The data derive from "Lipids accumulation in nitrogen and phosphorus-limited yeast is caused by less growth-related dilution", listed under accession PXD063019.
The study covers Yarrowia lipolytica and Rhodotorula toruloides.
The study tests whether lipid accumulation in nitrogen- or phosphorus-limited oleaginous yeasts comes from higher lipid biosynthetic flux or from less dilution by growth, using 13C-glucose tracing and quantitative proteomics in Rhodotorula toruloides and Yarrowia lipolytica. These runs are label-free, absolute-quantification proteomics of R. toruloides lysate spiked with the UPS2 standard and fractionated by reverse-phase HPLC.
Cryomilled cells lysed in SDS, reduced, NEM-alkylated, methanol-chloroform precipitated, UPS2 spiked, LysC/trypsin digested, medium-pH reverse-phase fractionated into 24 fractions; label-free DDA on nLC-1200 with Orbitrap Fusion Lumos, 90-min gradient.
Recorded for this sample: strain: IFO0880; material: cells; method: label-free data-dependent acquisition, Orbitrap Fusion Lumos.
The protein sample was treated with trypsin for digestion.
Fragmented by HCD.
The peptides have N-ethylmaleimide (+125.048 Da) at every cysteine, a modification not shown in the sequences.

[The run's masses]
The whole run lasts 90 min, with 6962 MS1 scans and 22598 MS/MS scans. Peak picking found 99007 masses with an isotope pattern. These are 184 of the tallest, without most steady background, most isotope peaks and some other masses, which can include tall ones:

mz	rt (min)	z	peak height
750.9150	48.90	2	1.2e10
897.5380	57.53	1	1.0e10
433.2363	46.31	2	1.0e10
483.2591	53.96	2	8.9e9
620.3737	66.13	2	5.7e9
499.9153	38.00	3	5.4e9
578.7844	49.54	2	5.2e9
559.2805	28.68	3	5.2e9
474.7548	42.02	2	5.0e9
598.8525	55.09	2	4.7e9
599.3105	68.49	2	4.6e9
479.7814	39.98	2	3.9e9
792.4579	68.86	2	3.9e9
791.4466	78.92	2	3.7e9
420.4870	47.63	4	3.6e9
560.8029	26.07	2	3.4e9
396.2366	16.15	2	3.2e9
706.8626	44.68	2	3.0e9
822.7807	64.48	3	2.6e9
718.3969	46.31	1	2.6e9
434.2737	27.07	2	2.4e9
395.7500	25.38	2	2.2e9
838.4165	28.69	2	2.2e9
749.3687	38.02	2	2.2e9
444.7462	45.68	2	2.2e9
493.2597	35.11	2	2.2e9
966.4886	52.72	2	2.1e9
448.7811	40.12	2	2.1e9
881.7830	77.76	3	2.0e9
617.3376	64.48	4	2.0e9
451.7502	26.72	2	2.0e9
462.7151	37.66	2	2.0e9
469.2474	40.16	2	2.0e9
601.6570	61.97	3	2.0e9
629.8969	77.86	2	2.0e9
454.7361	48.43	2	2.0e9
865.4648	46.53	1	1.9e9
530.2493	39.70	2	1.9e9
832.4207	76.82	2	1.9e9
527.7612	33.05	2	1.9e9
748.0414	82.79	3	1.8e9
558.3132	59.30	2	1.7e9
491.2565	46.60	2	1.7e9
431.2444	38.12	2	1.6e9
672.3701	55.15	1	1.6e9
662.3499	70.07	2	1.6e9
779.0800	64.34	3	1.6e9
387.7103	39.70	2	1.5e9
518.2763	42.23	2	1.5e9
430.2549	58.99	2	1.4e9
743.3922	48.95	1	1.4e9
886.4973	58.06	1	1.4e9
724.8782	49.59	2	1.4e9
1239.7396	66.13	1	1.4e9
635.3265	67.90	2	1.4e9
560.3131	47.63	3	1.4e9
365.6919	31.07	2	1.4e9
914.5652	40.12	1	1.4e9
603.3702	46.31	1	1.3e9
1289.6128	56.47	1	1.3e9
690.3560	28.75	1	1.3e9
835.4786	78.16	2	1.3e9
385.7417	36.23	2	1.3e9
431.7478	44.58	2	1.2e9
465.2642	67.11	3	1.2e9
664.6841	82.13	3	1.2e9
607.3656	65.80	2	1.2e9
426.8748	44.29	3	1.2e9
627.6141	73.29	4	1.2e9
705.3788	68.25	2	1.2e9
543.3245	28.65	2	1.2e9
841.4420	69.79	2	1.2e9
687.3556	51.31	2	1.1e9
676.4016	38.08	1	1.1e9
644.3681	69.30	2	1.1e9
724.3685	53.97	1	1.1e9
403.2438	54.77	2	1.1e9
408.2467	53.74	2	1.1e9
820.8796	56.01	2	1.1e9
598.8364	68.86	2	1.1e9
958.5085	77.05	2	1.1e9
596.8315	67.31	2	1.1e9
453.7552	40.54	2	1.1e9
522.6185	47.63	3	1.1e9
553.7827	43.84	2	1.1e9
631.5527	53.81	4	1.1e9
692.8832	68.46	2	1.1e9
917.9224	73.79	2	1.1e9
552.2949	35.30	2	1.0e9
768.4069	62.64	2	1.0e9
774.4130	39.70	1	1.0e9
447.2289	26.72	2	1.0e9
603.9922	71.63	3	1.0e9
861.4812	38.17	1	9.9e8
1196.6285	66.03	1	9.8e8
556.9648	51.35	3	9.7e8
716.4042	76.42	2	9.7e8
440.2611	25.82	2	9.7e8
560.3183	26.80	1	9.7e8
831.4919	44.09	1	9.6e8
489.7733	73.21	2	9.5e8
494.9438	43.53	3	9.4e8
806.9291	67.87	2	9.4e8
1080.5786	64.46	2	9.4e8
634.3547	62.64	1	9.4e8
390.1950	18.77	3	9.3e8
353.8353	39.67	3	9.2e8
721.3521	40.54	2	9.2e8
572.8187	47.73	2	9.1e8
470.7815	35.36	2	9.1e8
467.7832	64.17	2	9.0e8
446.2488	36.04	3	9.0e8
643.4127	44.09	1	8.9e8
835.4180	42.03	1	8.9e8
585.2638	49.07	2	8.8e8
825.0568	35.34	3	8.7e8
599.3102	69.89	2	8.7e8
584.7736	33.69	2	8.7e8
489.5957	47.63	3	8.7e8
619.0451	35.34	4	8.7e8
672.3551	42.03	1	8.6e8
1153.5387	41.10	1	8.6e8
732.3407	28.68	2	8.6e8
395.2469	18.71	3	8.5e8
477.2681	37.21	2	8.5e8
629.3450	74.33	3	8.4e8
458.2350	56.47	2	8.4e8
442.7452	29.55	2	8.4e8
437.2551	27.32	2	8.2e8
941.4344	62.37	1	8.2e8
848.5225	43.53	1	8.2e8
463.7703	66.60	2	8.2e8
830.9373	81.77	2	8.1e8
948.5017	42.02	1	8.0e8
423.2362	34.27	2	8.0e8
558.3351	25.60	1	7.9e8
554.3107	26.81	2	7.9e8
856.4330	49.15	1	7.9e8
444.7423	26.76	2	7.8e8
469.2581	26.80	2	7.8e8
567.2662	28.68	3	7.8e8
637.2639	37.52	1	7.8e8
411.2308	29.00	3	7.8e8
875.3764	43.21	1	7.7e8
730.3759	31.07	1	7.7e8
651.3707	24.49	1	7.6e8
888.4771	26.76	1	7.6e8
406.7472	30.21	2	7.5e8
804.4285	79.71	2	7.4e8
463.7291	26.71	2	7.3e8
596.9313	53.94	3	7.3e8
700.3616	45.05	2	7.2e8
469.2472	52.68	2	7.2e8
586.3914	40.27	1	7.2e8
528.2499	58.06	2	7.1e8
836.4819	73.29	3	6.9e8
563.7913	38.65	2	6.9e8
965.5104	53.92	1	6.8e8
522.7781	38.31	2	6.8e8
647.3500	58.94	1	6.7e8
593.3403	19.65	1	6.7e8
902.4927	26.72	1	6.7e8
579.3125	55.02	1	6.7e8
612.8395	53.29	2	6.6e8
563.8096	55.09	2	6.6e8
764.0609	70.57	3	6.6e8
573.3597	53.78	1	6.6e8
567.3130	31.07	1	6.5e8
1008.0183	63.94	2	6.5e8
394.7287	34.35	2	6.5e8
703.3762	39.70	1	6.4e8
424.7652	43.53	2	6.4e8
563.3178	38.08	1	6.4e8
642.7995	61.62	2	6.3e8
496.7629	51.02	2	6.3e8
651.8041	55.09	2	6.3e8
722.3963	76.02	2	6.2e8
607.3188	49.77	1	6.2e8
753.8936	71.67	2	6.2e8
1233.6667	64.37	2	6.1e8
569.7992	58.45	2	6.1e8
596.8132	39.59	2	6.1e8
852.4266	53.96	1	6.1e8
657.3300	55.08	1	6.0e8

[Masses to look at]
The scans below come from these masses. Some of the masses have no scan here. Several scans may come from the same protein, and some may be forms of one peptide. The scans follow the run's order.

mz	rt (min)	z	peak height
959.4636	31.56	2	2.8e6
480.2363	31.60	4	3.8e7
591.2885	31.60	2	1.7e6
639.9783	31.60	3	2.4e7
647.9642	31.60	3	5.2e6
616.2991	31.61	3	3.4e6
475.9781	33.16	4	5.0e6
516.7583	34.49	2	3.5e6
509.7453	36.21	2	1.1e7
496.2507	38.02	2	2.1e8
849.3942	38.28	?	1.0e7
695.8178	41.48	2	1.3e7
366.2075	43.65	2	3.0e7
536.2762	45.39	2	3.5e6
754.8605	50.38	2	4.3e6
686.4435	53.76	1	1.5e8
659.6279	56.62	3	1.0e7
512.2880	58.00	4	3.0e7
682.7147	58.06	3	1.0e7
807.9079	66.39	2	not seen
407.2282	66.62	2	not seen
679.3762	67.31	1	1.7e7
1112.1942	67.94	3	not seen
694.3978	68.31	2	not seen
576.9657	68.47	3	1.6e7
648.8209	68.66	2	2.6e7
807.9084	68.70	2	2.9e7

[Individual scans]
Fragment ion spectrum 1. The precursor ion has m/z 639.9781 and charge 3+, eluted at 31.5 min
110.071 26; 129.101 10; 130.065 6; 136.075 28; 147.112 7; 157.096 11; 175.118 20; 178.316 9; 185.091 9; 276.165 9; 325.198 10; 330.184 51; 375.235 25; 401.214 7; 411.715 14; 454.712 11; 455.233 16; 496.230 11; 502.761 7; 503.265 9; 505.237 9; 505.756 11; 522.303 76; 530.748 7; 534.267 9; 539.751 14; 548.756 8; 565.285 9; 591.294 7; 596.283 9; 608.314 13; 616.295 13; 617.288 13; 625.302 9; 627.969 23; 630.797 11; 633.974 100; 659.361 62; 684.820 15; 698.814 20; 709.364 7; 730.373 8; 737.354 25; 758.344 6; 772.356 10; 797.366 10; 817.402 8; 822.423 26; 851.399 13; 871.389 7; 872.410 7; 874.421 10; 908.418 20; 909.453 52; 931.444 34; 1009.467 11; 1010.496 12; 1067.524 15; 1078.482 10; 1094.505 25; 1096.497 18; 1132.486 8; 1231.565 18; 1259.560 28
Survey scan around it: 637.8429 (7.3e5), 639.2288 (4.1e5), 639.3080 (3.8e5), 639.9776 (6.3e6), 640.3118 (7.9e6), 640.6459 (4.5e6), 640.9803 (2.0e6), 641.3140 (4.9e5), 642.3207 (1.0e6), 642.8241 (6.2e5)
Peaks accounted for:
| m/z | ion |
|---|---|
| 175.118 | y1 |
| 276.165 | y2 |
| 375.235 | y3 |
| 522.303 | y4 |
| 659.361 | y5 |
| 330.184 | y5²⁺ |
| 822.423 | y6 |
| 411.715 | y6²⁺ |
| 909.453 | y7 |
| 455.233 | y7²⁺ |
| 1010.496 | y8 |
| 505.756 | y8²⁺ |
| 1067.524 | y9 |
| 534.267 | y9²⁺ |
| 591.294 | y10²⁺ |
| 797.366 | y14²⁺ |
| 616.295 | y16³⁺ |
| 325.198 | b3 |
| 608.314 | b6 |
| 737.354 | b7 |
| 851.399 | b8 |
| 908.418 | b9 |
| 454.712 | b9²⁺ |
| 1009.467 | b10 |
| 505.237 | b10²⁺ |
| 1096.497 | b11 |
| 548.756 | b11²⁺ |
| 1259.560 | b12 |
| 698.814 | b13²⁺ |
| 772.356 | b14²⁺ |
| 872.410 | b16²⁺ |
| 496.230 | b10-H2O²⁺ |
| 1078.482 | b11-H2O |
| 539.751 | b11-H2O²⁺ |
| 709.364 | a7 |
| 1231.565 | a12 |
| 633.974 | prec-H2O³⁺ |
| 110.071 | immonium H |
| 136.075 | immonium Y |
Proposed peptide: APRPGEENGTSYHFVTR
Match confidence: firm, 99%
Could also be: n/a

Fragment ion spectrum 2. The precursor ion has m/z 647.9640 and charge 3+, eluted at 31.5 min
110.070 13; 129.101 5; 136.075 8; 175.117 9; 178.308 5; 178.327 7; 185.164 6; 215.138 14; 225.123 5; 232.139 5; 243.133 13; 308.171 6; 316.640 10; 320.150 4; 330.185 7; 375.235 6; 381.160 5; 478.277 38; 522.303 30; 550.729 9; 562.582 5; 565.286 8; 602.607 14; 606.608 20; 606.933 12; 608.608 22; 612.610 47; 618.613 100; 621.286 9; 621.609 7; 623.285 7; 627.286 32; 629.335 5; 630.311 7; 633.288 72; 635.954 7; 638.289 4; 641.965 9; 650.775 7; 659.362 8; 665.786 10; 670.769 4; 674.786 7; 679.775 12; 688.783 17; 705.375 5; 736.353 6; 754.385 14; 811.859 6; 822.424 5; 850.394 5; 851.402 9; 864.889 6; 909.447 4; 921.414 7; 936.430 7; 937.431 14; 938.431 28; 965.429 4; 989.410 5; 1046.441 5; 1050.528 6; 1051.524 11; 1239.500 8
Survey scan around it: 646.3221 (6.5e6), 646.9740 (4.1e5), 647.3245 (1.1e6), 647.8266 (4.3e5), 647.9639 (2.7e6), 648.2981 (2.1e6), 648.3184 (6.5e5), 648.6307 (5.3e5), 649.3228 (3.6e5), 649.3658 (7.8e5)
Peaks accounted for:
| m/z | ion |
|---|---|
| 175.117 | y1 |
| 375.235 | y3 |
| 522.303 | y4 |
| 659.362 | y5 |
| 330.185 | y5²⁺ |
| 822.424 | y6 |
| 909.447 | y7 |
| 316.640 | b6²⁺ |
| 381.160 | b7²⁺ |
| 308.171 | b3-NH3 |
| 641.965 | prec-H2O³⁺ |
| 110.070 | immonium H |
| 136.075 | immonium Y |
Proposed peptide: APRPGEENGTSYHFVTR, carrying an aluminium ion in place of three protons (+23.958 Da) at an undetermined site
Match confidence: tentative, 40%
Could also be: n/a

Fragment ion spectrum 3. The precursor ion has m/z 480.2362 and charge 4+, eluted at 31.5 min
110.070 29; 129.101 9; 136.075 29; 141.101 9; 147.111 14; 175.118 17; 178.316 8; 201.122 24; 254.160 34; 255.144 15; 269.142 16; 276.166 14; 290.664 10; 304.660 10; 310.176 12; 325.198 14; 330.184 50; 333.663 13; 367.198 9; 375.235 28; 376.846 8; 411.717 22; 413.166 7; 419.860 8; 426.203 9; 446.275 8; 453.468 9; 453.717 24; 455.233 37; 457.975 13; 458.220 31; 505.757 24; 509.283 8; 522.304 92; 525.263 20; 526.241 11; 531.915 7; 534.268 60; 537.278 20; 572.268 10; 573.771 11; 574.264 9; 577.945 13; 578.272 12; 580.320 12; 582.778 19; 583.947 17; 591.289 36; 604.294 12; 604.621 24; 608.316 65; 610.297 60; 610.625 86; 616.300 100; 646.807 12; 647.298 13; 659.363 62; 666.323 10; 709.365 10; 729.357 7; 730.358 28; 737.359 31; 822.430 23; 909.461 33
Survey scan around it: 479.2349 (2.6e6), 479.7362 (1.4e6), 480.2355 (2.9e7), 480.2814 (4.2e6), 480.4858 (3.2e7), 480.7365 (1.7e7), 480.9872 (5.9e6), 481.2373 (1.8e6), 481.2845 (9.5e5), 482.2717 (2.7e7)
The same neutral mass as scan 1, in a different charge state and at about the same time. Recurring here: that scan's y6, y6²⁺, y7, y7²⁺, y8²⁺, y9²⁺, y10²⁺ and y16³⁺.
Peaks accounted for:
| m/z | ion |
|---|---|
| 175.118 | y1 |
| 276.166 | y2 |
| 375.235 | y3 |
| 522.304 | y4 |
| 659.363 | y5 |
| 330.184 | y5²⁺ |
| 822.430 | y6 |
| 411.717 | y6²⁺ |
| 909.461 | y7 |
| 455.233 | y7²⁺ |
| 505.757 | y8²⁺ |
| 534.268 | y9²⁺ |
| 591.289 | y10²⁺ |
| 531.915 | y14³⁺ |
| 583.947 | y15³⁺ |
| 616.300 | y16³⁺ |
| 325.198 | b3 |
| 608.316 | b6 |
| 304.660 | b6²⁺ |
| 737.359 | b7 |
| 426.203 | b8²⁺ |
| 525.263 | y9-H2O²⁺ |
| 582.778 | y10-NH3²⁺ |
| 646.807 | y11-H2O²⁺ |
| 647.298 | y11-NH3²⁺ |
| 141.101 | a2 |
| 580.320 | a6 |
| 709.365 | a7 |
| 201.122 | internal VT |
| 254.160 | internal PR |
| 413.166 | internal PGEE |
| 537.278 | internal PRPGE |
| 666.323 | internal PRPGEE |
| 110.070 | immonium H |
| 136.075 | immonium Y |
Proposed peptide: APRPGEENGTSYHFVTR
Match confidence: firm, 99%
Could also be: n/a

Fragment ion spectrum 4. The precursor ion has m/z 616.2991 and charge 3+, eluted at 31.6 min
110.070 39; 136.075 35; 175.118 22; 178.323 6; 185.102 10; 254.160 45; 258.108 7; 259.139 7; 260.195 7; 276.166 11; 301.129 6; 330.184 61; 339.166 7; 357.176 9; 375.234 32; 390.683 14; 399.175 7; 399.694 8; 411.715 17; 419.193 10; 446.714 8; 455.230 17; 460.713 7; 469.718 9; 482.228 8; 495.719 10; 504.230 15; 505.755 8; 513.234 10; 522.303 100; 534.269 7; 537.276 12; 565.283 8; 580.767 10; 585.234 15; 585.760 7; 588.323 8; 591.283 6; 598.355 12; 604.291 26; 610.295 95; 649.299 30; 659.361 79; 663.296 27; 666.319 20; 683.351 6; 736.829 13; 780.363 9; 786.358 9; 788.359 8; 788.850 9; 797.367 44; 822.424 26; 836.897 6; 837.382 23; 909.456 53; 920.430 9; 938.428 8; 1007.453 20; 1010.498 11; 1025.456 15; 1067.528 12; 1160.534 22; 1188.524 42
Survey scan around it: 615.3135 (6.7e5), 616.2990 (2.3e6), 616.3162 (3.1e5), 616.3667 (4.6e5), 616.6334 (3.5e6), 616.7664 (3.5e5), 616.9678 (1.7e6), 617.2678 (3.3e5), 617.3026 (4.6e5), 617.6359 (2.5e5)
Compared with scan 1, this peptide measures about 71.04 Da lighter. The two peak together, so the shorter may have broken off the longer in the ion source. Shared peaks include that scan's y7, y7²⁺, y8, y8²⁺, y9, y9²⁺, y10²⁺ and y14²⁺. Shifted by that mass: scan 1's b3 to 254.160 (b2 here), b6 to 537.276 (b5 here), b7 to 666.319 (b6 here), b8 to 780.363 (b7 here), b9 to 837.382 (b8 here).
Peaks accounted for:
| m/z | ion |
|---|---|
| 175.118 | y1 |
| 276.166 | y2 |
| 375.234 | y3 |
| 522.303 | y4 |
| 659.361 | y5 |
| 330.184 | y5²⁺ |
| 822.424 | y6 |
| 411.715 | y6²⁺ |
| 909.456 | y7 |
| 455.230 | y7²⁺ |
| 1010.498 | y8 |
| 505.755 | y8²⁺ |
| 1067.528 | y9 |
| 534.269 | y9²⁺ |
| 591.283 | y10²⁺ |
| 797.367 | y14²⁺ |
| 254.160 | b2 |
| 537.276 | b5 |
| 666.319 | b6 |
| 780.363 | b7 |
| 390.683 | b7²⁺ |
| 837.382 | b8 |
| 419.193 | b8²⁺ |
| 938.428 | b9 |
| 469.718 | b9²⁺ |
| 1025.456 | b10 |
| 513.234 | b10²⁺ |
| 1188.524 | b11 |
| 663.296 | b12²⁺ |
| 736.829 | b13²⁺ |
| 786.358 | b14²⁺ |
| 259.139 | y2-NH3 |
| 446.714 | y7-NH3²⁺ |
| 788.359 | y14-H2O²⁺ |
| 788.850 | y14-NH3²⁺ |
| 649.299 | b6-NH3 |
| 460.713 | b9-H2O²⁺ |
| 1007.453 | b10-H2O |
| 504.230 | b10-H2O²⁺ |
| 585.760 | b11-H2O²⁺ |
| 1160.534 | a11 |
| 610.295 | prec-H2O³⁺ |
| 301.129 | internal YH |
| 110.070 | immonium H |
| 136.075 | immonium Y |
Proposed peptide: PRPGEENGTSYHFVTR
Match confidence: firm, 99%
Could also be: n/a

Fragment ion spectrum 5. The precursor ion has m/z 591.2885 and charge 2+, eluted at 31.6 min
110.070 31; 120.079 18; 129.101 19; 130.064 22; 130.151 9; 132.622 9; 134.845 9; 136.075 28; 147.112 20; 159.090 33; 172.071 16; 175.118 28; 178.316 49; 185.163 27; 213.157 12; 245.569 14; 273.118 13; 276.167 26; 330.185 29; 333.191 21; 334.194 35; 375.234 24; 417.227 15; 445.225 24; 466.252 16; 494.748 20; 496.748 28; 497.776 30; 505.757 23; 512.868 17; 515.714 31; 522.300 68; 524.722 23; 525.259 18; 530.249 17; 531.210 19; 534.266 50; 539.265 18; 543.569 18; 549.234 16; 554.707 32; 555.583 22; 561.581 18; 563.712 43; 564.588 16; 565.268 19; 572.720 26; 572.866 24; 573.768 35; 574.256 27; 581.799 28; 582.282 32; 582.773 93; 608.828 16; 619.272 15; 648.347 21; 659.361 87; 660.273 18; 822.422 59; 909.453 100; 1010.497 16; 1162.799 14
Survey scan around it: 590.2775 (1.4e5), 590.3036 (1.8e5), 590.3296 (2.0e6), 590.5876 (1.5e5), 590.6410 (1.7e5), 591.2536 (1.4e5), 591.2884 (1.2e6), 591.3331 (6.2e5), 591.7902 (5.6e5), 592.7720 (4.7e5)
Relative to scan 4, this peptide measures about 665.31 Da lighter. The two peak together, so the shorter may have broken off the longer in the ion source. Shared peaks include that scan's y4, y5, y5²⁺, y6, y7, y8, y8²⁺ and y9²⁺. Moved by the same mass: scan 4's b8 to 172.071 (b2 here), b9 to 273.118 (b3 here).
Peaks accounted for:
| m/z | ion |
|---|---|
| 175.118 | y1 |
| 276.167 | y2 |
| 375.234 | y3 |
| 522.300 | y4 |
| 659.361 | y5 |
| 330.185 | y5²⁺ |
| 822.422 | y6 |
| 909.453 | y7 |
| 1010.497 | y8 |
| 505.757 | y8²⁺ |
| 534.266 | y9²⁺ |
| 172.071 | b2 |
| 273.118 | b3 |
| 660.273 | b6 |
| 496.748 | y8-H2O²⁺ |
| 525.259 | y9-H2O²⁺ |
| 582.282 | prec-H2O²⁺ |
| 582.773 | prec-NH3²⁺ |
| 110.070 | immonium H |
| 120.079 | immonium F |
| 136.075 | immonium Y |
Proposed peptide: NGTSYHFVTR
Match confidence: firm, 99%
Could also be: n/a

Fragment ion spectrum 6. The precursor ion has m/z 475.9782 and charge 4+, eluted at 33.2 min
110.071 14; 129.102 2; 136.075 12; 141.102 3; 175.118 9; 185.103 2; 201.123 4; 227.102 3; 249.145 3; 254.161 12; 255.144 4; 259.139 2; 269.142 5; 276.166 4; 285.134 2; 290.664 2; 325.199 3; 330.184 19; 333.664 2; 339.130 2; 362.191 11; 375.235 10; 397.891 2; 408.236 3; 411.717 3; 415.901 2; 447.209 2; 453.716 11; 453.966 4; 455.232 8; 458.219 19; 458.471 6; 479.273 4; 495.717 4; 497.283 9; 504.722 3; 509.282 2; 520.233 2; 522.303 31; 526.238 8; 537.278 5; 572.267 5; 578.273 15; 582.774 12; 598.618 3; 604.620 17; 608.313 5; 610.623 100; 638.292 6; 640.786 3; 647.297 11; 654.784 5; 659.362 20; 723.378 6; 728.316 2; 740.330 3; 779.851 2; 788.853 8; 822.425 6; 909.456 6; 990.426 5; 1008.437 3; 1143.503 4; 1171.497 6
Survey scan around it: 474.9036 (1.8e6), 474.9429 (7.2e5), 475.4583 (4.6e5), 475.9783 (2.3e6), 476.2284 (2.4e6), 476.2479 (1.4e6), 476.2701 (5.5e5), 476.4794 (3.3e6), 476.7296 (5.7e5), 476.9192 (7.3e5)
Compared with scan 1, this peptide measures about 17.03 Da lighter. Recurring here: scan 1's y3, y4, y5, y5²⁺, y6, y6²⁺, y7 and y7²⁺. Moved by the same mass, divided by the ion's charge: that scan's y10²⁺ to 582.774, y14²⁺ to 788.853, y16³⁺ to 610.623.
Peaks accounted for:
| m/z | ion |
|---|---|
| 175.118 | y1 |
| 276.166 | y2 |
| 375.235 | y3 |
| 522.303 | y4 |
| 659.362 | y5 |
| 330.184 | y5²⁺ |
| 822.425 | y6 |
| 411.717 | y6²⁺ |
| 909.456 | y7 |
| 455.232 | y7²⁺ |
| 582.774 | y10²⁺ |
| 647.297 | y11²⁺ |
| 740.330 | y13²⁺ |
| 788.853 | y14²⁺ |
| 526.238 | y14³⁺ |
| 578.273 | y15³⁺ |
| 610.623 | y16³⁺ |
| 458.219 | y16⁴⁺ |
| 325.199 | b3 |
| 479.273 | b5 |
| 608.313 | b6 |
| 259.139 | y2-NH3 |
| 638.292 | y11-H2O²⁺ |
| 779.851 | y14-H2O²⁺ |
| 141.102 | a2 |
| 201.123 | internal VT |
| 254.161 | internal PR |
| 285.134 | internal HF |
| 408.236 | internal PRPG |
| 537.278 | internal PRPGE |
| 110.071 | immonium H |
| 136.075 | immonium Y |
| 458.471 | y16⁴⁺+i |
Proposed peptide: APRPGEEN[Ammonia-loss]GTSYHFVTR
Match confidence: fair, 70%
Could also be: n/a

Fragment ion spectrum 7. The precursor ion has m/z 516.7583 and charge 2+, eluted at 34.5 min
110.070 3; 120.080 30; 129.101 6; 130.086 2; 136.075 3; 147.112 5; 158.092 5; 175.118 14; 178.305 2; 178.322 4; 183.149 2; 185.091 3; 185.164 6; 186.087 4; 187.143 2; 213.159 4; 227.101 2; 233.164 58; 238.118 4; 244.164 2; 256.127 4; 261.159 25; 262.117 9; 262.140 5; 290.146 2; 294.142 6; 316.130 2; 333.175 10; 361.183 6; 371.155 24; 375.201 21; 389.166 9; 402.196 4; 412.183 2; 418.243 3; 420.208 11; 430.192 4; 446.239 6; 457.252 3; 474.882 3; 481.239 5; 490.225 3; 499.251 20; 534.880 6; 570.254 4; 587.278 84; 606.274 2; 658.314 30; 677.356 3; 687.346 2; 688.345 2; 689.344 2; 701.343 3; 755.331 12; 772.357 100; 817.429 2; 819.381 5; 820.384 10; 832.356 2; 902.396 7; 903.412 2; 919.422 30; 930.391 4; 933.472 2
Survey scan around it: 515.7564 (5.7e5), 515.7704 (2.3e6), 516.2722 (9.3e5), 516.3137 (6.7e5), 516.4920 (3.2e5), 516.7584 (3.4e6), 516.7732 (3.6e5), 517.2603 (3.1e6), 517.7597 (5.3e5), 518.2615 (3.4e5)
Peaks accounted for:
| m/z | ion |
|---|---|
| 175.118 | y1 |
| 290.146 | y2 |
| 361.183 | y3 |
| 490.225 | y4 |
| 587.278 | y5 |
| 294.142 | y5²⁺ |
| 658.314 | y6 |
| 772.357 | y7 |
| 919.422 | y8 |
| 261.159 | b2 |
| 375.201 | b3 |
| 446.239 | b4 |
| 158.092 | y1-NH3 |
| 570.254 | y5-NH3 |
| 755.331 | y7-NH3 |
| 902.396 | y8-NH3 |
| 233.164 | a2 |
| 418.243 | a4 |
| 186.087 | internal NA |
| 227.101 | internal PE |
| 262.117 | internal FN |
| 412.183 | internal NAPE |
| 120.080 | immonium F |
Proposed peptide: IFNAPEADR
Match confidence: firm, 99%
Could also be: n/a

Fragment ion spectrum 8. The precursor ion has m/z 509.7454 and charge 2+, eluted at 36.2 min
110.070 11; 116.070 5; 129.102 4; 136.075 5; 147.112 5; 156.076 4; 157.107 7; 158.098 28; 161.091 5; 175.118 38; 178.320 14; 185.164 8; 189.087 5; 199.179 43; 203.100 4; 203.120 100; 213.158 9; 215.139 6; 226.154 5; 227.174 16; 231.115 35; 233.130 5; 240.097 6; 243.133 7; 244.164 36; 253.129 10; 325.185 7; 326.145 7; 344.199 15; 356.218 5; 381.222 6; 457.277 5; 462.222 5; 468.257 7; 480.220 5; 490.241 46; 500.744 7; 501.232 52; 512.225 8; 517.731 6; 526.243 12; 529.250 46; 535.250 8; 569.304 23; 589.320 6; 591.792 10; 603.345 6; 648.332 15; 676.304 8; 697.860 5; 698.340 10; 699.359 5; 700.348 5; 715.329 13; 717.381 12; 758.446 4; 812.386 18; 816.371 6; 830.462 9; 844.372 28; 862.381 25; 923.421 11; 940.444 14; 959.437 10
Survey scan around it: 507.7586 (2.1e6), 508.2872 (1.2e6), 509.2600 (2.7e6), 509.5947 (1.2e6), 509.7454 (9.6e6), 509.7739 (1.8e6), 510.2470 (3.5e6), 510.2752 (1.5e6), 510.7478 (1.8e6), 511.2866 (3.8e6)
Peaks accounted for:
| m/z | ion |
|---|---|
| 175.118 | y1 |
| 490.241 | y3 |
| 676.304 | y5 |
| 862.381 | y6 |
| 529.250 | b4 |
| 715.329 | b5 |
| 844.372 | b6 |
| 157.107 | y1-H2O |
| 512.225 | b4-NH3 |
| 816.371 | a6 |
| 500.744 | prec-H2O²⁺ |
| 501.232 | prec-NH3²⁺ |
Proposed peptide: RWADWER
Match confidence: fair, 80%
Could also be: n/a

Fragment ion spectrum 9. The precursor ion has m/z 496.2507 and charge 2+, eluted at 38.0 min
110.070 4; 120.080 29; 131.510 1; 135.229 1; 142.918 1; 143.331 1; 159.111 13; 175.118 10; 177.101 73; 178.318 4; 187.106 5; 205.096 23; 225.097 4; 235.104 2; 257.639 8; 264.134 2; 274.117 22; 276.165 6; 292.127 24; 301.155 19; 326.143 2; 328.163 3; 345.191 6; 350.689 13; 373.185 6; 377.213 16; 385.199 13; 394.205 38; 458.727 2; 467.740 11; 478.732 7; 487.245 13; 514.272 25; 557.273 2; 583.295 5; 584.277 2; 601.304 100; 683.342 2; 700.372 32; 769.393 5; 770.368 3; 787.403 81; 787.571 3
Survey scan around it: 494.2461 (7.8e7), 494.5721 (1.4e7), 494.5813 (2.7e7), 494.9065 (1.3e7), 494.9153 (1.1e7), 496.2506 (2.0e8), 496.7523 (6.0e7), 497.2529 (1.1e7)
Peaks accounted for:
| m/z | ion |
|---|---|
| 175.118 | y1 |
| 276.165 | y2 |
| 377.213 | y3 |
| 514.272 | y4 |
| 257.639 | y4²⁺ |
| 601.304 | y5 |
| 301.155 | y5²⁺ |
| 700.372 | y6 |
| 350.689 | y6²⁺ |
| 787.403 | y7 |
| 394.205 | y7²⁺ |
| 467.740 | y8²⁺ |
| 205.096 | b2 |
| 292.127 | b3 |
| 583.295 | y5-H2O |
| 584.277 | y5-NH3 |
| 683.342 | y6-NH3 |
| 769.393 | y7-H2O |
| 385.199 | y7-H2O²⁺ |
| 274.117 | b3-H2O |
| 373.185 | b4-H2O |
| 177.101 | a2 |
| 264.134 | a3 |
| 487.245 | prec-H2O²⁺ |
| 159.111 | internal SV-CO |
| 187.106 | internal SV |
| 225.097 | internal SH |
| 235.104 | internal FS |
| 326.143 | internal SHT |
| 110.070 | immonium H |
| 120.080 | immonium F |
Proposed peptide: GFSVSHTTR
Match confidence: firm, 99%
Could also be: n/a

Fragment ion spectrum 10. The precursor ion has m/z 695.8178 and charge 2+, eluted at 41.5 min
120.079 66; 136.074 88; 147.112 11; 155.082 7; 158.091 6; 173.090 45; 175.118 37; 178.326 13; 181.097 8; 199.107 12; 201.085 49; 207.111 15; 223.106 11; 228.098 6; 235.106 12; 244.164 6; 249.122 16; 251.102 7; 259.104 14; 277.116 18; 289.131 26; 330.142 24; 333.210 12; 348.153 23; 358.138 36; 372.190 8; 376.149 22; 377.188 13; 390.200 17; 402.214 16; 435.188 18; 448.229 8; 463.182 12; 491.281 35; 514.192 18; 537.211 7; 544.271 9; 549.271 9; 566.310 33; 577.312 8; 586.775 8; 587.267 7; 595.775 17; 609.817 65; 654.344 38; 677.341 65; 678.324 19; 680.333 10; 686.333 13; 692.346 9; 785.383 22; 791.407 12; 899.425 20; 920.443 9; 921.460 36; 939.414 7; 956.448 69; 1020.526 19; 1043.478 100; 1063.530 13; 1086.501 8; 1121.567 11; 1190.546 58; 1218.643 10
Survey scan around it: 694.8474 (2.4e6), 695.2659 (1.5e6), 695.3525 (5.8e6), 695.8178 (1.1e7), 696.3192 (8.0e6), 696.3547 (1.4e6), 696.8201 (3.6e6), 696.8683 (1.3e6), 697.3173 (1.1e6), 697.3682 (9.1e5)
Peaks accounted for:
| m/z | ion |
|---|---|
| 147.112 | y1 |
| 333.210 | y3 |
| 491.281 | y5 |
| 654.344 | y6 |
| 785.383 | y7 |
| 899.425 | y8 |
| 956.448 | y9 |
| 1043.478 | y10 |
| 1190.546 | y11 |
| 595.775 | y11²⁺ |
| 201.085 | b2 |
| 348.153 | b3 |
| 435.188 | b4 |
| 939.414 | y9-NH3 |
| 586.775 | y11-H2O²⁺ |
| 587.267 | y11-NH3²⁺ |
| 330.142 | b3-H2O |
| 173.090 | a2 |
| 207.111 | internal FS-CO |
| 235.106 | internal FS |
| 249.122 | internal EF-CO |
| 259.104 | internal SGN |
| 277.116 | internal EF |
| 120.079 | immonium F |
| 136.074 | immonium Y |
Proposed peptide: AEFSGNMYGTSVK
Match confidence: firm, 99%
Could also be: n/a

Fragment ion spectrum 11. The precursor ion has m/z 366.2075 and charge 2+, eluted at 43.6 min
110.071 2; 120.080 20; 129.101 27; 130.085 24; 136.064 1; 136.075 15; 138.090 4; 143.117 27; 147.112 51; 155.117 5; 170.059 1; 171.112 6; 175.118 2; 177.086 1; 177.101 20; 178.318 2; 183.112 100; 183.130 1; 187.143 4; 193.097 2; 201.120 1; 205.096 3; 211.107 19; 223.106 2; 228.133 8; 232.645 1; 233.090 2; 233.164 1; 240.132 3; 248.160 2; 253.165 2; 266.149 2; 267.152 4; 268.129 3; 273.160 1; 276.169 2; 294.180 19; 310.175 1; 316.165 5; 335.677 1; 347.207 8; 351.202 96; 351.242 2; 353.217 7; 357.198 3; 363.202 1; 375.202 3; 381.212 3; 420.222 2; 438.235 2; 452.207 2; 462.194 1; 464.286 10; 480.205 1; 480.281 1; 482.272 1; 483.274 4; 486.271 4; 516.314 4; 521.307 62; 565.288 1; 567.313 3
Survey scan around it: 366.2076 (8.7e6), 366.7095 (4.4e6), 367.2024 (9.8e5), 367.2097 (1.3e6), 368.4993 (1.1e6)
Peaks accounted for: no ion series assigned
Proposed peptide: not identified

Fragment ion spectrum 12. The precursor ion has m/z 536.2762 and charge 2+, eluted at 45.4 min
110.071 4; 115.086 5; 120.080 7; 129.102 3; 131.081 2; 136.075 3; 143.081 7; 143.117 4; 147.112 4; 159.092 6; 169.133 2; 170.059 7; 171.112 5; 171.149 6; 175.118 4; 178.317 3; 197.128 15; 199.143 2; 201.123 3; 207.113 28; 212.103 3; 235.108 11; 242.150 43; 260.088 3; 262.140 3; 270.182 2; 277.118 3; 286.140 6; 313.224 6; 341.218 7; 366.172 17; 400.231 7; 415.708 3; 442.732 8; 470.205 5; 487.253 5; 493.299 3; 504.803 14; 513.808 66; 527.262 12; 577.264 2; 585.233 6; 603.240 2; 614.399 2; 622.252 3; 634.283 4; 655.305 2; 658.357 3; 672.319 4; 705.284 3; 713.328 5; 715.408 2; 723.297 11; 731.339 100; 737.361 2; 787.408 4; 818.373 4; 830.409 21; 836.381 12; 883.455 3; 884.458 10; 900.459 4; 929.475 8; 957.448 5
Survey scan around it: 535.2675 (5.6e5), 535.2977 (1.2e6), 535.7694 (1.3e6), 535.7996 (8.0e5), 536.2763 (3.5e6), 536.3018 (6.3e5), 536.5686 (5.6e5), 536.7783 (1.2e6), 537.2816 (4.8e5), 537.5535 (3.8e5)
Peaks accounted for:
| m/z | ion |
|---|---|
| 147.112 | y1 |
| 262.140 | y2 |
| 577.264 | y4 |
| 634.283 | y5 |
| 731.339 | y6 |
| 366.172 | y6²⁺ |
| 830.409 | y7 |
| 415.708 | y7²⁺ |
| 929.475 | y8 |
| 143.081 | b2 |
| 242.150 | b3 |
| 341.218 | b4 |
| 129.102 | y1-H2O |
| 713.328 | y6-H2O |
| 115.086 | a2 |
| 313.224 | a4 |
| 143.117 | internal AV-CO |
| 169.133 | internal VP-CO |
| 171.112 | internal AV |
| 171.149 | internal VV-CO |
| 197.128 | internal VP |
| 199.143 | internal VV |
| 270.182 | internal AVV |
| 470.205 | internal PGWE |
| 585.233 | internal PGWED |
| 159.092 | immonium W |
Proposed peptide: AAVVPGWEDK
Match confidence: firm, 99%
Could also be: n/a

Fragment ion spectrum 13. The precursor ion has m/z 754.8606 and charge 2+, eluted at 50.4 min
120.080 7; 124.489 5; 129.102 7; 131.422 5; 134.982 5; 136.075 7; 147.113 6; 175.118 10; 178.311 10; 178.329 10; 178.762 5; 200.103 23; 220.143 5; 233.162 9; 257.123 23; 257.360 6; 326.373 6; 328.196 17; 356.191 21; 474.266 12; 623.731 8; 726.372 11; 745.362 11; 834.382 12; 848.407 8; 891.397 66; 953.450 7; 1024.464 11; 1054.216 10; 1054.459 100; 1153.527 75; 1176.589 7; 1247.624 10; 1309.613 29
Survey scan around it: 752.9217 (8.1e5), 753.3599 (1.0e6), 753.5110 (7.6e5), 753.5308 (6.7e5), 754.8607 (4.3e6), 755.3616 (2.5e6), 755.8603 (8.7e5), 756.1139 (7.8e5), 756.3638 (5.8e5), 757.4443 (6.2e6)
Peaks accounted for:
| m/z | ion |
|---|---|
| 175.118 | y1 |
| 474.266 | y4 |
| 834.382 | y8 |
| 891.397 | y9 |
| 1054.459 | y10 |
| 1153.527 | y11 |
| 1309.613 | y13 |
| 200.103 | b2 |
| 257.123 | b3 |
| 356.191 | b4 |
| 328.196 | a4 |
| 136.075 | immonium Y |
Proposed peptide: AQGVVYGGGMDLGER
Match confidence: firm, 99%
Could also be: n/a

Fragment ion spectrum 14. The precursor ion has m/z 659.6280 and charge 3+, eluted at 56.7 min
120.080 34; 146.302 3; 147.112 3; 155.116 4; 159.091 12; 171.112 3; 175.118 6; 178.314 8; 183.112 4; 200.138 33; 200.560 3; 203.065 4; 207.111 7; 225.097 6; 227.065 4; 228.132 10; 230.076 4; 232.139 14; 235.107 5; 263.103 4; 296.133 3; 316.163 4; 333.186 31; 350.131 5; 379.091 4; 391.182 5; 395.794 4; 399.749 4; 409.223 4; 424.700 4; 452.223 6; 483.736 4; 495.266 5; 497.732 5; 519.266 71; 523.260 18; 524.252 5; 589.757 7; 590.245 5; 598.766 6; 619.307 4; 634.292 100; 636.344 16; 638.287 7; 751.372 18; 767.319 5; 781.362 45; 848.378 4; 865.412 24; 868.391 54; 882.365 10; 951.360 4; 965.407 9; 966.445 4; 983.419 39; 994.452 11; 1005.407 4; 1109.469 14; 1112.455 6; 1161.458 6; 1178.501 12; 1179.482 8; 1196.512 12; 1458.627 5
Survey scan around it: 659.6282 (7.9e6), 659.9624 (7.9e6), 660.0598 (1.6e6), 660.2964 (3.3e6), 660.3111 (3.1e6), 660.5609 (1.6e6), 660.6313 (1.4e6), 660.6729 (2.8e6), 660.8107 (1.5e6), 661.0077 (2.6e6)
Peaks accounted for:
| m/z | ion |
|---|---|
| 175.118 | y1 |
| 232.139 | y2 |
| 333.186 | y3 |
| 519.266 | y4 |
| 634.292 | y5 |
| 781.362 | y6 |
| 391.182 | y6²⁺ |
| 868.391 | y7 |
| 983.419 | y8 |
| 1112.455 | y9 |
| 228.132 | b2 |
| 452.223 | b4 |
| 523.260 | b5 |
| 636.344 | b6 |
| 751.372 | b7 |
| 865.412 | b8 |
| 994.452 | b9 |
| 497.732 | b9²⁺ |
| 1109.469 | b10 |
| 1196.512 | b11 |
| 598.766 | b11²⁺ |
| 316.163 | y3-NH3 |
| 965.407 | y8-H2O |
| 848.378 | b8-NH3 |
| 424.700 | b8-NH3²⁺ |
| 1178.501 | b11-H2O |
| 1179.482 | b11-NH3 |
| 589.757 | b11-H2O²⁺ |
| 590.245 | b11-NH3²⁺ |
| 200.138 | a2 |
| 495.266 | a5 |
| 203.065 | internal DS |
| 207.111 | internal SF-CO |
| 225.097 | internal SH |
| 230.076 | internal DN |
| 235.107 | internal SF |
| 263.103 | internal FD |
| 296.133 | internal SHA |
| 350.131 | internal DSF |
| 120.080 | immonium F |
| 159.091 | immonium W |
Proposed peptide: NLSHAIDNEDSFDWTGR
Match confidence: firm, 99%
Could also be: n/a

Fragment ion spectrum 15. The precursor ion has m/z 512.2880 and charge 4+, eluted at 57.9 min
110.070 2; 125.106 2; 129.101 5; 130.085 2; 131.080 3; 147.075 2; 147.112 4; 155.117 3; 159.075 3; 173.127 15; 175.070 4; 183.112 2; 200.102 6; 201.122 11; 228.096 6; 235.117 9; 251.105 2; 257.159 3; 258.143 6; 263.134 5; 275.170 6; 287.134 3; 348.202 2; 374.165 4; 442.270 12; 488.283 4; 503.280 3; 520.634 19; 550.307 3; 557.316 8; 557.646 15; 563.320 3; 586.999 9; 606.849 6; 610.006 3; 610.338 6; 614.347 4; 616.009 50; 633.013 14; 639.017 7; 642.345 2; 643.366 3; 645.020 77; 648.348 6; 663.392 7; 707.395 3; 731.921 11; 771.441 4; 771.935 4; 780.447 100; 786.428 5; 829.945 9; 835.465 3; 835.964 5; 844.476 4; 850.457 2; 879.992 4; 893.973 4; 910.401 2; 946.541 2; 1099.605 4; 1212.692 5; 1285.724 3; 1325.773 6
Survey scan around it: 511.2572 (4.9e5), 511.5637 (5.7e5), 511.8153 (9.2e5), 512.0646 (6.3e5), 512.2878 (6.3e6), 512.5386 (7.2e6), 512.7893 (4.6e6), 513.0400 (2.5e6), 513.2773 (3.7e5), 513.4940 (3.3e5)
Peaks accounted for:
| m/z | ion |
|---|---|
| 147.112 | y1 |
| 275.170 | y2 |
| 614.347 | y5 |
| 442.270 | y7²⁺ |
| 1099.605 | y9 |
| 550.307 | y9²⁺ |
| 1212.692 | y10 |
| 606.849 | y10²⁺ |
| 1325.773 | y11 |
| 663.392 | y11²⁺ |
| 731.921 | y12²⁺ |
| 488.283 | y12³⁺ |
| 780.447 | y13²⁺ |
| 520.634 | y13³⁺ |
| 844.476 | y14²⁺ |
| 563.320 | y14³⁺ |
| 879.992 | y15²⁺ |
| 586.999 | y15³⁺ |
| 616.009 | y16³⁺ |
| 645.020 | y17³⁺ |
| 201.122 | b2 |
| 129.101 | y1-H2O |
| 130.085 | y1-NH3 |
| 257.159 | y2-H2O |
| 258.143 | y2-NH3 |
| 771.441 | y13-H2O²⁺ |
| 771.935 | y13-NH3²⁺ |
| 835.465 | y14-H2O²⁺ |
| 835.964 | y14-NH3²⁺ |
| 183.112 | b2-H2O |
| 173.127 | a2 |
| 131.080 | internal SA-CO |
| 147.075 | internal SS-CO |
| 159.075 | internal SA |
| 175.070 | internal SS |
| 200.102 | internal AQ |
| 235.117 | internal PH |
| 287.134 | internal SAQ |
| 348.202 | internal PHL |
| 374.165 | internal SSAQ |
| 110.070 | immonium H |
Proposed peptide: LSSAQPHLLSELRPLEQK
Match confidence: firm, 99%
Could also be: n/a

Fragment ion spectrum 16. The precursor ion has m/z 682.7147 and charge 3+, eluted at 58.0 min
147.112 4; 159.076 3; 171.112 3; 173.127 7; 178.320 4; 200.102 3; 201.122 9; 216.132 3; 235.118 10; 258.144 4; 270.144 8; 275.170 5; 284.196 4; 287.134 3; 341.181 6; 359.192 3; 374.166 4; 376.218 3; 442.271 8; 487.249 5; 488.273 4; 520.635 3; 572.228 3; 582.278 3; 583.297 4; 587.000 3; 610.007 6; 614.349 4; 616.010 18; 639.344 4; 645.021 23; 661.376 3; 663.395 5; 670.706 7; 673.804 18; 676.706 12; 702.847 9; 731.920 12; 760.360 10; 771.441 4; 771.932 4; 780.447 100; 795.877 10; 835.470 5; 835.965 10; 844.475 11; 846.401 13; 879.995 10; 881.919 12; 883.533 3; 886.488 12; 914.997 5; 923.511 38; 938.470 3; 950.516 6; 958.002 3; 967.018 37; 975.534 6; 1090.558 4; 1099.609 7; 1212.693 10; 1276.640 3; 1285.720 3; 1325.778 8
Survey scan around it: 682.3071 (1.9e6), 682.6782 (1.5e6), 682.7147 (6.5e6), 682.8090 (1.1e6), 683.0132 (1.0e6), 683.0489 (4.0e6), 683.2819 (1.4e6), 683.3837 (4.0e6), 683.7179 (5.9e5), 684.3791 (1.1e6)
Same neutral mass as scan 15, at another charge and at about the same time. The peaks in common include scan 15's y11²⁺, y12²⁺, y13²⁺, y14²⁺, y15²⁺, y15³⁺, y16³⁺ and y17³⁺.
Peaks accounted for:
| m/z | ion |
|---|---|
| 147.112 | y1 |
| 275.170 | y2 |
| 614.349 | y5 |
| 883.533 | y7 |
| 442.271 | y7²⁺ |
| 1099.609 | y9 |
| 1212.693 | y10 |
| 1325.778 | y11 |
| 663.395 | y11²⁺ |
| 731.920 | y12²⁺ |
| 780.447 | y13²⁺ |
| 844.475 | y14²⁺ |
| 879.995 | y15²⁺ |
| 587.000 | y15³⁺ |
| 923.511 | y16²⁺ |
| 616.010 | y16³⁺ |
| 967.018 | y17²⁺ |
| 645.021 | y17³⁺ |
| 201.122 | b2 |
| 359.192 | b4 |
| 487.249 | b5 |
| 886.488 | b16²⁺ |
| 950.516 | b17²⁺ |
| 258.144 | y2-NH3 |
| 771.441 | y13-H2O²⁺ |
| 771.932 | y13-NH3²⁺ |
| 835.470 | y14-H2O²⁺ |
| 835.965 | y14-NH3²⁺ |
| 914.997 | y16-NH3²⁺ |
| 270.144 | b3-H2O |
| 341.181 | b4-H2O |
| 173.127 | a2 |
| 676.706 | prec-H2O³⁺ |
| 159.076 | internal SA |
| 200.102 | internal AQ |
| 235.118 | internal PH |
| 287.134 | internal SAQ |
| 374.166 | internal SSAQ |
Proposed peptide: LSSAQPHLLSELRPLEQK
Match confidence: firm, 99%
Could also be: n/a

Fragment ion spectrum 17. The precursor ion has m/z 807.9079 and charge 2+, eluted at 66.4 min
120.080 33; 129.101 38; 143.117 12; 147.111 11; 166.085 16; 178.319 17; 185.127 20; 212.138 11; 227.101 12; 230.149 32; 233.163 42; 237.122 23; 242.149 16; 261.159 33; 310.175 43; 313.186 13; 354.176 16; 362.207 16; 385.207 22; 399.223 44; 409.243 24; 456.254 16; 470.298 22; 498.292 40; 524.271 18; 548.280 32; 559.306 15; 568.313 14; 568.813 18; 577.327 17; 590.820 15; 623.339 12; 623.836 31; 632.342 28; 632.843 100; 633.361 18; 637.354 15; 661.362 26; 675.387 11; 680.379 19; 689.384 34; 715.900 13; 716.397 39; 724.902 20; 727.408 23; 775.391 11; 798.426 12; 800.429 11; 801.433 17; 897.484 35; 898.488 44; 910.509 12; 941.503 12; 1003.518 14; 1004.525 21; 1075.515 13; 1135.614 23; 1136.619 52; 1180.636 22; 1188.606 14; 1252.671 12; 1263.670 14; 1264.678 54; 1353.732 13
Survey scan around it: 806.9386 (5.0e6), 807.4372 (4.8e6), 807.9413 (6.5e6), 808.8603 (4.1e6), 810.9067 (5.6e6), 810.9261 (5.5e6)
Peaks accounted for:
| m/z | ion |
|---|---|
| 727.408 | y6 |
| 941.503 | y8 |
| 1180.636 | y11 |
| 590.820 | y11²⁺ |
| 120.080 | immonium F |
Proposed peptide: TAFDPAAVDPVQLDR
Match confidence: tentative, 60%
Could also be: n/a

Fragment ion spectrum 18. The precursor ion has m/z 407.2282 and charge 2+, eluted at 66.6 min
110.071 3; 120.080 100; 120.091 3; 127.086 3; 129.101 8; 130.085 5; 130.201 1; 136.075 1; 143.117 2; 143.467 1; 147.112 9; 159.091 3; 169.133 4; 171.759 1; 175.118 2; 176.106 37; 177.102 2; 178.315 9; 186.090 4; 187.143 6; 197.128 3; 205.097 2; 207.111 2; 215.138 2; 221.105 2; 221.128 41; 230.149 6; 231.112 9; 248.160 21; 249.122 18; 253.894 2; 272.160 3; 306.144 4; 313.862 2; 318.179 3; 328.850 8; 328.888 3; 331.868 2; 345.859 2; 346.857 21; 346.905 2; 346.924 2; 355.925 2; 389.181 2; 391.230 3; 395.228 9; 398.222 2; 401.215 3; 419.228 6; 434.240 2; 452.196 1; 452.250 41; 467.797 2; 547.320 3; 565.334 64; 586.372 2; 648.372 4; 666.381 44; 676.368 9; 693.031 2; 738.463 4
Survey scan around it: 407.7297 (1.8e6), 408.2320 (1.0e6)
Peaks accounted for: no ion series assigned
Proposed peptide: not identified

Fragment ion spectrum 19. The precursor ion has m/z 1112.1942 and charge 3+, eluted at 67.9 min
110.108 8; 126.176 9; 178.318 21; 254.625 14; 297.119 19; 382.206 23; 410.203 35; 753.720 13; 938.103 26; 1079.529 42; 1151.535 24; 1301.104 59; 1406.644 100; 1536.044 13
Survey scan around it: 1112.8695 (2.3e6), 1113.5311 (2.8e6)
Peaks accounted for:
| m/z | ion |
|---|---|
| 1079.529 | y10 |
| 1151.535 | y21²⁺ |
| 1301.104 | y24²⁺ |
| 1406.644 | y26²⁺ |
| 297.119 | b3 |
| 410.203 | b4 |
| 382.206 | a4 |
Proposed peptide: [Gln->pyro-Glu]-QQGLLPNPMAGPSSLHEQQQMPPPQSTMGHK
Match confidence: tentative, 60%
Could also be: n/a

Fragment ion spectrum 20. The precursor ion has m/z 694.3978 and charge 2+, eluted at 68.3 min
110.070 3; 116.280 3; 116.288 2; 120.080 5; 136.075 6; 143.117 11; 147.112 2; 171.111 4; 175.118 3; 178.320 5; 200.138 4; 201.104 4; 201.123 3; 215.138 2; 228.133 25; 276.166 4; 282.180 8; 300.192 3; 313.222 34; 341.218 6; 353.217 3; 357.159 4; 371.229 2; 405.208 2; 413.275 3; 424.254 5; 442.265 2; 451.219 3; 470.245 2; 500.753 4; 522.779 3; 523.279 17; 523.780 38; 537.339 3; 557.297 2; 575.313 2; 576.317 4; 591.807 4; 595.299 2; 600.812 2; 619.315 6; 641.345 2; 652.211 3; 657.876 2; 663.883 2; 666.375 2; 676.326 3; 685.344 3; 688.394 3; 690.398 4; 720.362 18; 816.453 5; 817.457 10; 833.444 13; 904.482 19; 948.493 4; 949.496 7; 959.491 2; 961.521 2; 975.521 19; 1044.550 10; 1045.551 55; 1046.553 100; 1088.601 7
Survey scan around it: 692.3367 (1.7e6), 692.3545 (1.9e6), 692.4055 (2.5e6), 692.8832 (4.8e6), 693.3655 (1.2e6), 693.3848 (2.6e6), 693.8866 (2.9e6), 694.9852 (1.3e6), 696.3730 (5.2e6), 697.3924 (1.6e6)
Peaks accounted for:
| m/z | ion |
|---|---|
| 175.118 | y1 |
| 619.315 | y5 |
| 720.362 | y6 |
| 833.444 | y7 |
| 904.482 | y8 |
| 975.521 | y9 |
| 1088.601 | y10 |
| 201.123 | b2 |
| 300.192 | b3 |
| 413.275 | b4 |
| 282.180 | b3-H2O |
| 537.339 | b6-H2O |
Proposed peptide: LSVLAAITSTQQR
Match confidence: firm, 99%
Could also be: n/a
Looks chimeric with: LGGIPMGAIAVETR/2 at m/z 692.88, with b2 171.111, b3 228.133, y2 276.166, b4 341.218, y3 405.208, y5 575.313, y6 688.394, y8 816.453, y10 1044.550

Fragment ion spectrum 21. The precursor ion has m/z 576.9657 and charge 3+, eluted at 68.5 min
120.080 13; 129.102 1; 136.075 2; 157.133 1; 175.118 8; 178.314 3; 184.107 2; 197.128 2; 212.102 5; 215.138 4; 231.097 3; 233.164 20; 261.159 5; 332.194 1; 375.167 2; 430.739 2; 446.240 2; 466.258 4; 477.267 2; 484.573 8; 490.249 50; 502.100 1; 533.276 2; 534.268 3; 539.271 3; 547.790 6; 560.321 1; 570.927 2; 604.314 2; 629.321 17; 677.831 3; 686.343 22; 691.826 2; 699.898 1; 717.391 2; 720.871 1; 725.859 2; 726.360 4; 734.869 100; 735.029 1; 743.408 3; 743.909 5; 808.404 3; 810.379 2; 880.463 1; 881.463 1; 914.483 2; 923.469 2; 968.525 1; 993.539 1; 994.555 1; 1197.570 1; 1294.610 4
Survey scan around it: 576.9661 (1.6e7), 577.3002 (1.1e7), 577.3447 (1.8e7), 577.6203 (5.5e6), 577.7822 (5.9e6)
Peaks accounted for:
| m/z | ion |
|---|---|
| 175.118 | y1 |
| 534.268 | y4 |
| 430.739 | y7²⁺ |
| 466.258 | y8²⁺ |
| 547.790 | y9²⁺ |
| 629.321 | y10²⁺ |
| 686.343 | y11²⁺ |
| 734.869 | y12²⁺ |
| 490.249 | y12³⁺ |
| 808.404 | y13²⁺ |
| 261.159 | b2 |
| 914.483 | y8-NH3 |
| 539.271 | y9-NH3²⁺ |
| 677.831 | y11-NH3²⁺ |
| 725.859 | y12-H2O²⁺ |
| 726.360 | y12-NH3²⁺ |
| 233.164 | a2 |
| 184.107 | internal PN-CO |
| 212.102 | internal PN |
| 375.167 | internal PNY |
| 120.080 | immonium F |
| 136.075 | immonium Y |
Proposed peptide: LFPNYYAGIRPFDR
Match confidence: firm, 99%
Could also be: n/a

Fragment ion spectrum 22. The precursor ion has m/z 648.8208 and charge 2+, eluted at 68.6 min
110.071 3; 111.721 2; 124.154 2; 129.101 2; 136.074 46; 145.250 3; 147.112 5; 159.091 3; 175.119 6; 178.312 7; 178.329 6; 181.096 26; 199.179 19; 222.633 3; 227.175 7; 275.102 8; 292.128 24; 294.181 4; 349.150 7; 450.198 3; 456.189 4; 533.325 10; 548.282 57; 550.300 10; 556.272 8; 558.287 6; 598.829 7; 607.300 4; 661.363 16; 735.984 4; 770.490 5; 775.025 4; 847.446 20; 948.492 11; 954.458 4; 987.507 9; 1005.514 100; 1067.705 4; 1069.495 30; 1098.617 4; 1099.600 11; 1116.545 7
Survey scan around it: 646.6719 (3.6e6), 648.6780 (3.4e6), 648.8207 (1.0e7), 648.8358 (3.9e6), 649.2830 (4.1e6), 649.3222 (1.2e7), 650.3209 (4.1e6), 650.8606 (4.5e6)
Peaks accounted for:
| m/z | ion |
|---|---|
| 175.119 | y1 |
| 548.282 | y4 |
| 661.363 | y5 |
| 847.446 | y6 |
| 948.492 | y7 |
| 1005.514 | y8 |
| 292.128 | b2 |
| 349.150 | b3 |
| 450.198 | b4 |
| 987.507 | y8-H2O |
| 1116.545 | y9-NH3 |
| 558.287 | y9-H2O²⁺ |
| 275.102 | b2-NH3 |
| 136.074 | immonium Y |
| 159.091 | immonium W |
Proposed peptide: YQGTWIPFER
Match confidence: firm, 99%
Could also be: n/a

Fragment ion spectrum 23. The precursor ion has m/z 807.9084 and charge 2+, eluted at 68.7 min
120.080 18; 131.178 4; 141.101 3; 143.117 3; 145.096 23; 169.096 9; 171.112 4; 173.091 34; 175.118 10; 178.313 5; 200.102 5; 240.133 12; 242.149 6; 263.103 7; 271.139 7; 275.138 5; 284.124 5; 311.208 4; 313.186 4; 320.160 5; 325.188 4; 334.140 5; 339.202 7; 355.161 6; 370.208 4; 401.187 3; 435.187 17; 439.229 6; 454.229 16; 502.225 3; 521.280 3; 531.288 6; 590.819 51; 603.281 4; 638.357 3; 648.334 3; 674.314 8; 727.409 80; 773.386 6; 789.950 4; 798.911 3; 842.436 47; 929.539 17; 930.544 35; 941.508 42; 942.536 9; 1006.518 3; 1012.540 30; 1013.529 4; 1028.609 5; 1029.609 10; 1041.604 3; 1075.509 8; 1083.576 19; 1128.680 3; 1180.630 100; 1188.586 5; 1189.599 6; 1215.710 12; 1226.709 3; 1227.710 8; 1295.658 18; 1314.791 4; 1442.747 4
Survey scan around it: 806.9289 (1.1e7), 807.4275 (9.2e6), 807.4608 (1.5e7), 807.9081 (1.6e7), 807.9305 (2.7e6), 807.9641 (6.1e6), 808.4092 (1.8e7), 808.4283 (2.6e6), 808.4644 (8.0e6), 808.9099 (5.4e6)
Peaks accounted for:
| m/z | ion |
|---|---|
| 175.118 | y1 |
| 531.288 | y4 |
| 727.409 | y6 |
| 842.436 | y7 |
| 941.508 | y8 |
| 1012.540 | y9 |
| 1083.576 | y10 |
| 1180.630 | y11 |
| 590.819 | y11²⁺ |
| 1295.658 | y12 |
| 648.334 | y12²⁺ |
| 173.091 | b2 |
| 320.160 | b3 |
| 435.187 | b4 |
| 603.281 | b6 |
| 674.314 | b7 |
| 773.386 | b8 |
| 145.096 | a2 |
| 798.911 | prec-H2O²⁺ |
| 141.101 | internal PA-CO |
| 143.117 | internal AV-CO |
| 169.096 | internal PA |
| 171.112 | internal AV |
| 240.133 | internal PAA |
| 242.149 | internal QL |
| 263.103 | internal FD |
| 284.124 | internal DPA |
| 325.188 | internal PVQ |
| 334.140 | internal AFD |
| 339.202 | internal PAAV |
| 355.161 | internal DPAA |
| 454.229 | internal PAAVD |
| 120.080 | immonium F |
Proposed peptide: TAFDPAAVDPVQLDR
Match confidence: firm, 99%
Could also be: n/a

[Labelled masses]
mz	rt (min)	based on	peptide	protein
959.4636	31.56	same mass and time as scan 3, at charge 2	APRPGEENGTSYHFVTR	Guanylate kinase (A0A0K3CQM3)
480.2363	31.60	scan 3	APRPGEENGTSYHFVTR	Guanylate kinase (A0A0K3CQM3)
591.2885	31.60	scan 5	NGTSYHFVTR	Guanylate kinase (A0A0K3CQM3)
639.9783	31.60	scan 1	APRPGEENGTSYHFVTR	Guanylate kinase (A0A0K3CQM3)
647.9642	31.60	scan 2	APRPGEENGTSYHFVTR with an aluminium ion in place of three protons (+23.958 Da); the site is not settled (only a guess)	Guanylate kinase (A0A0K3CQM3), if the peptide is right
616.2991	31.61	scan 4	PRPGEENGTSYHFVTR	Guanylate kinase (A0A0K3CQM3)
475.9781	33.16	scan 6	APRPGEEN[Ammonia-loss]GTSYHFVTR (uncertain)	Guanylate kinase (A0A0K3CQM3), if the peptide is right
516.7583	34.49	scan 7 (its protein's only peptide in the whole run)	IFNAPEADR	BY PROTMAP: gi|472585839|gb|EMS23381.1| R3H domain containing protein [Rhodosporidium toruloides NP11] gi|647395767|emb|CDR37452.1| RHTO0S02e15038g1_1 [Rhodosporidium toruloides] (A0A0K3CCJ3) (rests on one peptide)
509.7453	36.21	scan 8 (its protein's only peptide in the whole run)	RWADWER (uncertain)	chitin synthase (A0A2T0A4Z1), if the peptide is right (rests on one peptide)
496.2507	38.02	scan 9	GFSVSHTTR	Guanylate kinase (A0A0K3CQM3)
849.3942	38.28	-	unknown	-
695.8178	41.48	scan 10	AEFSGNMYGTSVK	Guanylate kinase (A0A0K3CQM3)
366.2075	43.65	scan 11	unknown	-
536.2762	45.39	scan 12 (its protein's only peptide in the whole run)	AAVVPGWEDK	FAD/NAD(P)-binding domain-containing protein (A0A0K3CJL8) (rests on one peptide)
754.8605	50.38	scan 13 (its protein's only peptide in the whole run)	AQGVVYGGGMDLGER	Pre-mRNA splicing factor-domain containing protein (A0A2T0ABP1) (rests on one peptide)
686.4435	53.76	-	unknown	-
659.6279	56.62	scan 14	NLSHAIDNEDSFDWTGR	BY PROTMAP: gi|472580944|gb|EMS18705.1| transcription factor [Rhodosporidium toruloides NP11] gi|647402669|emb|CDR48882.1| RHTO0S21e00892g1_1 [Rhodosporidium toruloides] (A0A0K3CNX2)
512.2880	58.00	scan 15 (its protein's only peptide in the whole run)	LSSAQPHLLSELRPLEQK	DASH complex subunit DAD3 (A0A061BDL7) (rests on one peptide)
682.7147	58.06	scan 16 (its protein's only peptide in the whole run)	LSSAQPHLLSELRPLEQK	DASH complex subunit DAD3 (A0A061BDL7) (rests on one peptide)
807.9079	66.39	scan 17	TAFDPAAVDPVQLDR (uncertain)	BY PROTMAP: gi|472580944|gb|EMS18705.1| transcription factor [Rhodosporidium toruloides NP11] gi|647402669|emb|CDR48882.1| RHTO0S21e00892g1_1 [Rhodosporidium toruloides] (A0A0K3CNX2), if the peptide is right
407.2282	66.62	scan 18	unknown	-
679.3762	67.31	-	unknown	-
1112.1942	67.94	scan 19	[Gln->pyro-Glu]-QQGLLPNPMAGPSSLHEQQQMPPPQSTMGHK (uncertain)	BY PROTMAP: gi|472580944|gb|EMS18705.1| transcription factor [Rhodosporidium toruloides NP11] gi|647402669|emb|CDR48882.1| RHTO0S21e00892g1_1 [Rhodosporidium toruloides] (A0A0K3CNX2), if the peptide is right
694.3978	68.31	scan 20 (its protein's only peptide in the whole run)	LSVLAAITSTQQR	eRF1/Pelota-like N-terminal domain-containing protein (A0A2T0A8L8) (rests on one peptide)
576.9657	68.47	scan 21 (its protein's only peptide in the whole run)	LFPNYYAGIRPFDR	Holocytochrome c-type synthase (A0A0K3C671) (rests on one peptide)
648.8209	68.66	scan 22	YQGTWIPFER	BY PROTMAP: gi|472580944|gb|EMS18705.1| transcription factor [Rhodosporidium toruloides NP11] gi|647402669|emb|CDR48882.1| RHTO0S21e00892g1_1 [Rhodosporidium toruloides] (A0A0K3CNX2)
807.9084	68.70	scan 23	TAFDPAAVDPVQLDR	BY PROTMAP: gi|472580944|gb|EMS18705.1| transcription factor [Rhodosporidium toruloides NP11] gi|647402669|emb|CDR48882.1| RHTO0S21e00892g1_1 [Rhodosporidium toruloides] (A0A0K3CNX2)

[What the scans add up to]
- Scans 1, 3, 4, 5, 9 and 10: 5 peptides of Guanylate kinase (FGENESH: predicted gene_16.160, A0A0K3CQM3). These scans cover residues 37-62 and 78-90 of its 207 residues. Scans 2 and 6 may belong here too.
- Scans 14, 22 and 23: 3 peptides of BY PROTMAP: gi|472580944|gb|EMS18705.1| transcription factor [Rhodosporidium toruloides NP11] gi|647402669|emb|CDR48882.1| RHTO0S21e00892g1_1 [Rhodosporidium toruloides] (FGENESH: predicted gene_9.83, A0A0K3CNX2). These scans cover residues 92-101, 265-279 and 587-603 of its 743 residues. Scans 17 and 19 may belong here too.